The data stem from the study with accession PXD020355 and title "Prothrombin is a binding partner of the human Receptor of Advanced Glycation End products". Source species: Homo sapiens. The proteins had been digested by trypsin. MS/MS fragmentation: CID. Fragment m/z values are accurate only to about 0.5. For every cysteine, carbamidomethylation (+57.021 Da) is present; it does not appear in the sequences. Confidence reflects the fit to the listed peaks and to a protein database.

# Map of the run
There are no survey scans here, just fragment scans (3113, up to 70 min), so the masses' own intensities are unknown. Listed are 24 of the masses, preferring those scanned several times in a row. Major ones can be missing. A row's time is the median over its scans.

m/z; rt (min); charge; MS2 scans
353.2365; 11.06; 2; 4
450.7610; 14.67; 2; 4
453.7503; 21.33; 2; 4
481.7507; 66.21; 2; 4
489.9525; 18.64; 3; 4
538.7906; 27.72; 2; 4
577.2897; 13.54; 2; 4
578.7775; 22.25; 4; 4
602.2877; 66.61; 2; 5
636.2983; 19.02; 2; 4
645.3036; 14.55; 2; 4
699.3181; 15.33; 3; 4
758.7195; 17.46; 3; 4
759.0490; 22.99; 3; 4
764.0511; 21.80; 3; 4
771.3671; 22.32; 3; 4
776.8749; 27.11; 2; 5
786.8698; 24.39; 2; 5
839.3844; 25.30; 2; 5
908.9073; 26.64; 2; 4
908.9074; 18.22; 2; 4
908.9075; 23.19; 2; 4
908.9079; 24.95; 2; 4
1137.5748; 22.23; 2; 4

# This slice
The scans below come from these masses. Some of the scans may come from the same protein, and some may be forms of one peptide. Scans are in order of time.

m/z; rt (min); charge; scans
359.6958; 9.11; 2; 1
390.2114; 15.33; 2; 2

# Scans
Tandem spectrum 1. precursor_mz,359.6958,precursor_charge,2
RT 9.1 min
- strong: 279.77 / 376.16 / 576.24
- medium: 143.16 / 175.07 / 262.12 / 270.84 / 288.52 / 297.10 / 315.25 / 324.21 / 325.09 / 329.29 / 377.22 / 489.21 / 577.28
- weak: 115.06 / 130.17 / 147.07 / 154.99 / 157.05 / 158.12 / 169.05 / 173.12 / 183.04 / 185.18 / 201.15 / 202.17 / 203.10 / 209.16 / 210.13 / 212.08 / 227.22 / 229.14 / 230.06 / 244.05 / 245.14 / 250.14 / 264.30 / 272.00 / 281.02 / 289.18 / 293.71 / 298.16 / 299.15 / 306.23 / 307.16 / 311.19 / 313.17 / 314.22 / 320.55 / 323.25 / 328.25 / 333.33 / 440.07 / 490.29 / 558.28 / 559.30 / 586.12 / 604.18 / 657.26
Peaks accounted for:
175.07  y1 +R
262.12  y2 +S
376.16  y3 +N
489.21  y4 +L
576.24  y5 +S
288.52  y5++
324.21  y6++ +A
143.16  b2 +AA
230.06  b3 +S
158.12  y1-NH3
558.28  y5-H2O
279.77  y5-H2O++
115.06  a2
315.25  y6-H2O++ or a4
377.22  y3 iso1
490.29  y4 iso1
559.30  y5-H2O iso1
577.28  y5 iso1
Best candidate: AASLNSR (near certain)
Protein: Serine protease 1 (PRSS1, P00760, Bos taurus), a common contaminant

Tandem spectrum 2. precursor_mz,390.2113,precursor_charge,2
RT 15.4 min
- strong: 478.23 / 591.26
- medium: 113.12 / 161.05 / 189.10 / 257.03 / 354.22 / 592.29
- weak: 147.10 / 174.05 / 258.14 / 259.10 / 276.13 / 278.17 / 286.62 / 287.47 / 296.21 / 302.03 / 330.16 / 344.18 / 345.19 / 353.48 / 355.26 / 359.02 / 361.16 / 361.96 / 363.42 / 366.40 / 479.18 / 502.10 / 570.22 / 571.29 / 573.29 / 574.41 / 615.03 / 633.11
Peaks accounted for:
147.10  y1 +K
278.17  y2 +M
478.23  y4 +SL
591.26  y5 +I
296.21  y5++
361.96  y6++ +M
189.10  b2 +GM
302.03  b3 +I
633.11  b6 +SLM
161.05  a2
479.18  y4 iso1
592.29  y5 iso1
Best candidate: GMISLMK (near certain)
Protein: Kininogen-1 (KNG1, P01042)

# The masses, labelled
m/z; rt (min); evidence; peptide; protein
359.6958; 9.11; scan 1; AASLNSR; PRSS1 of Bos taurus, a contaminant
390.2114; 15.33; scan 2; GMISLMK; KNG1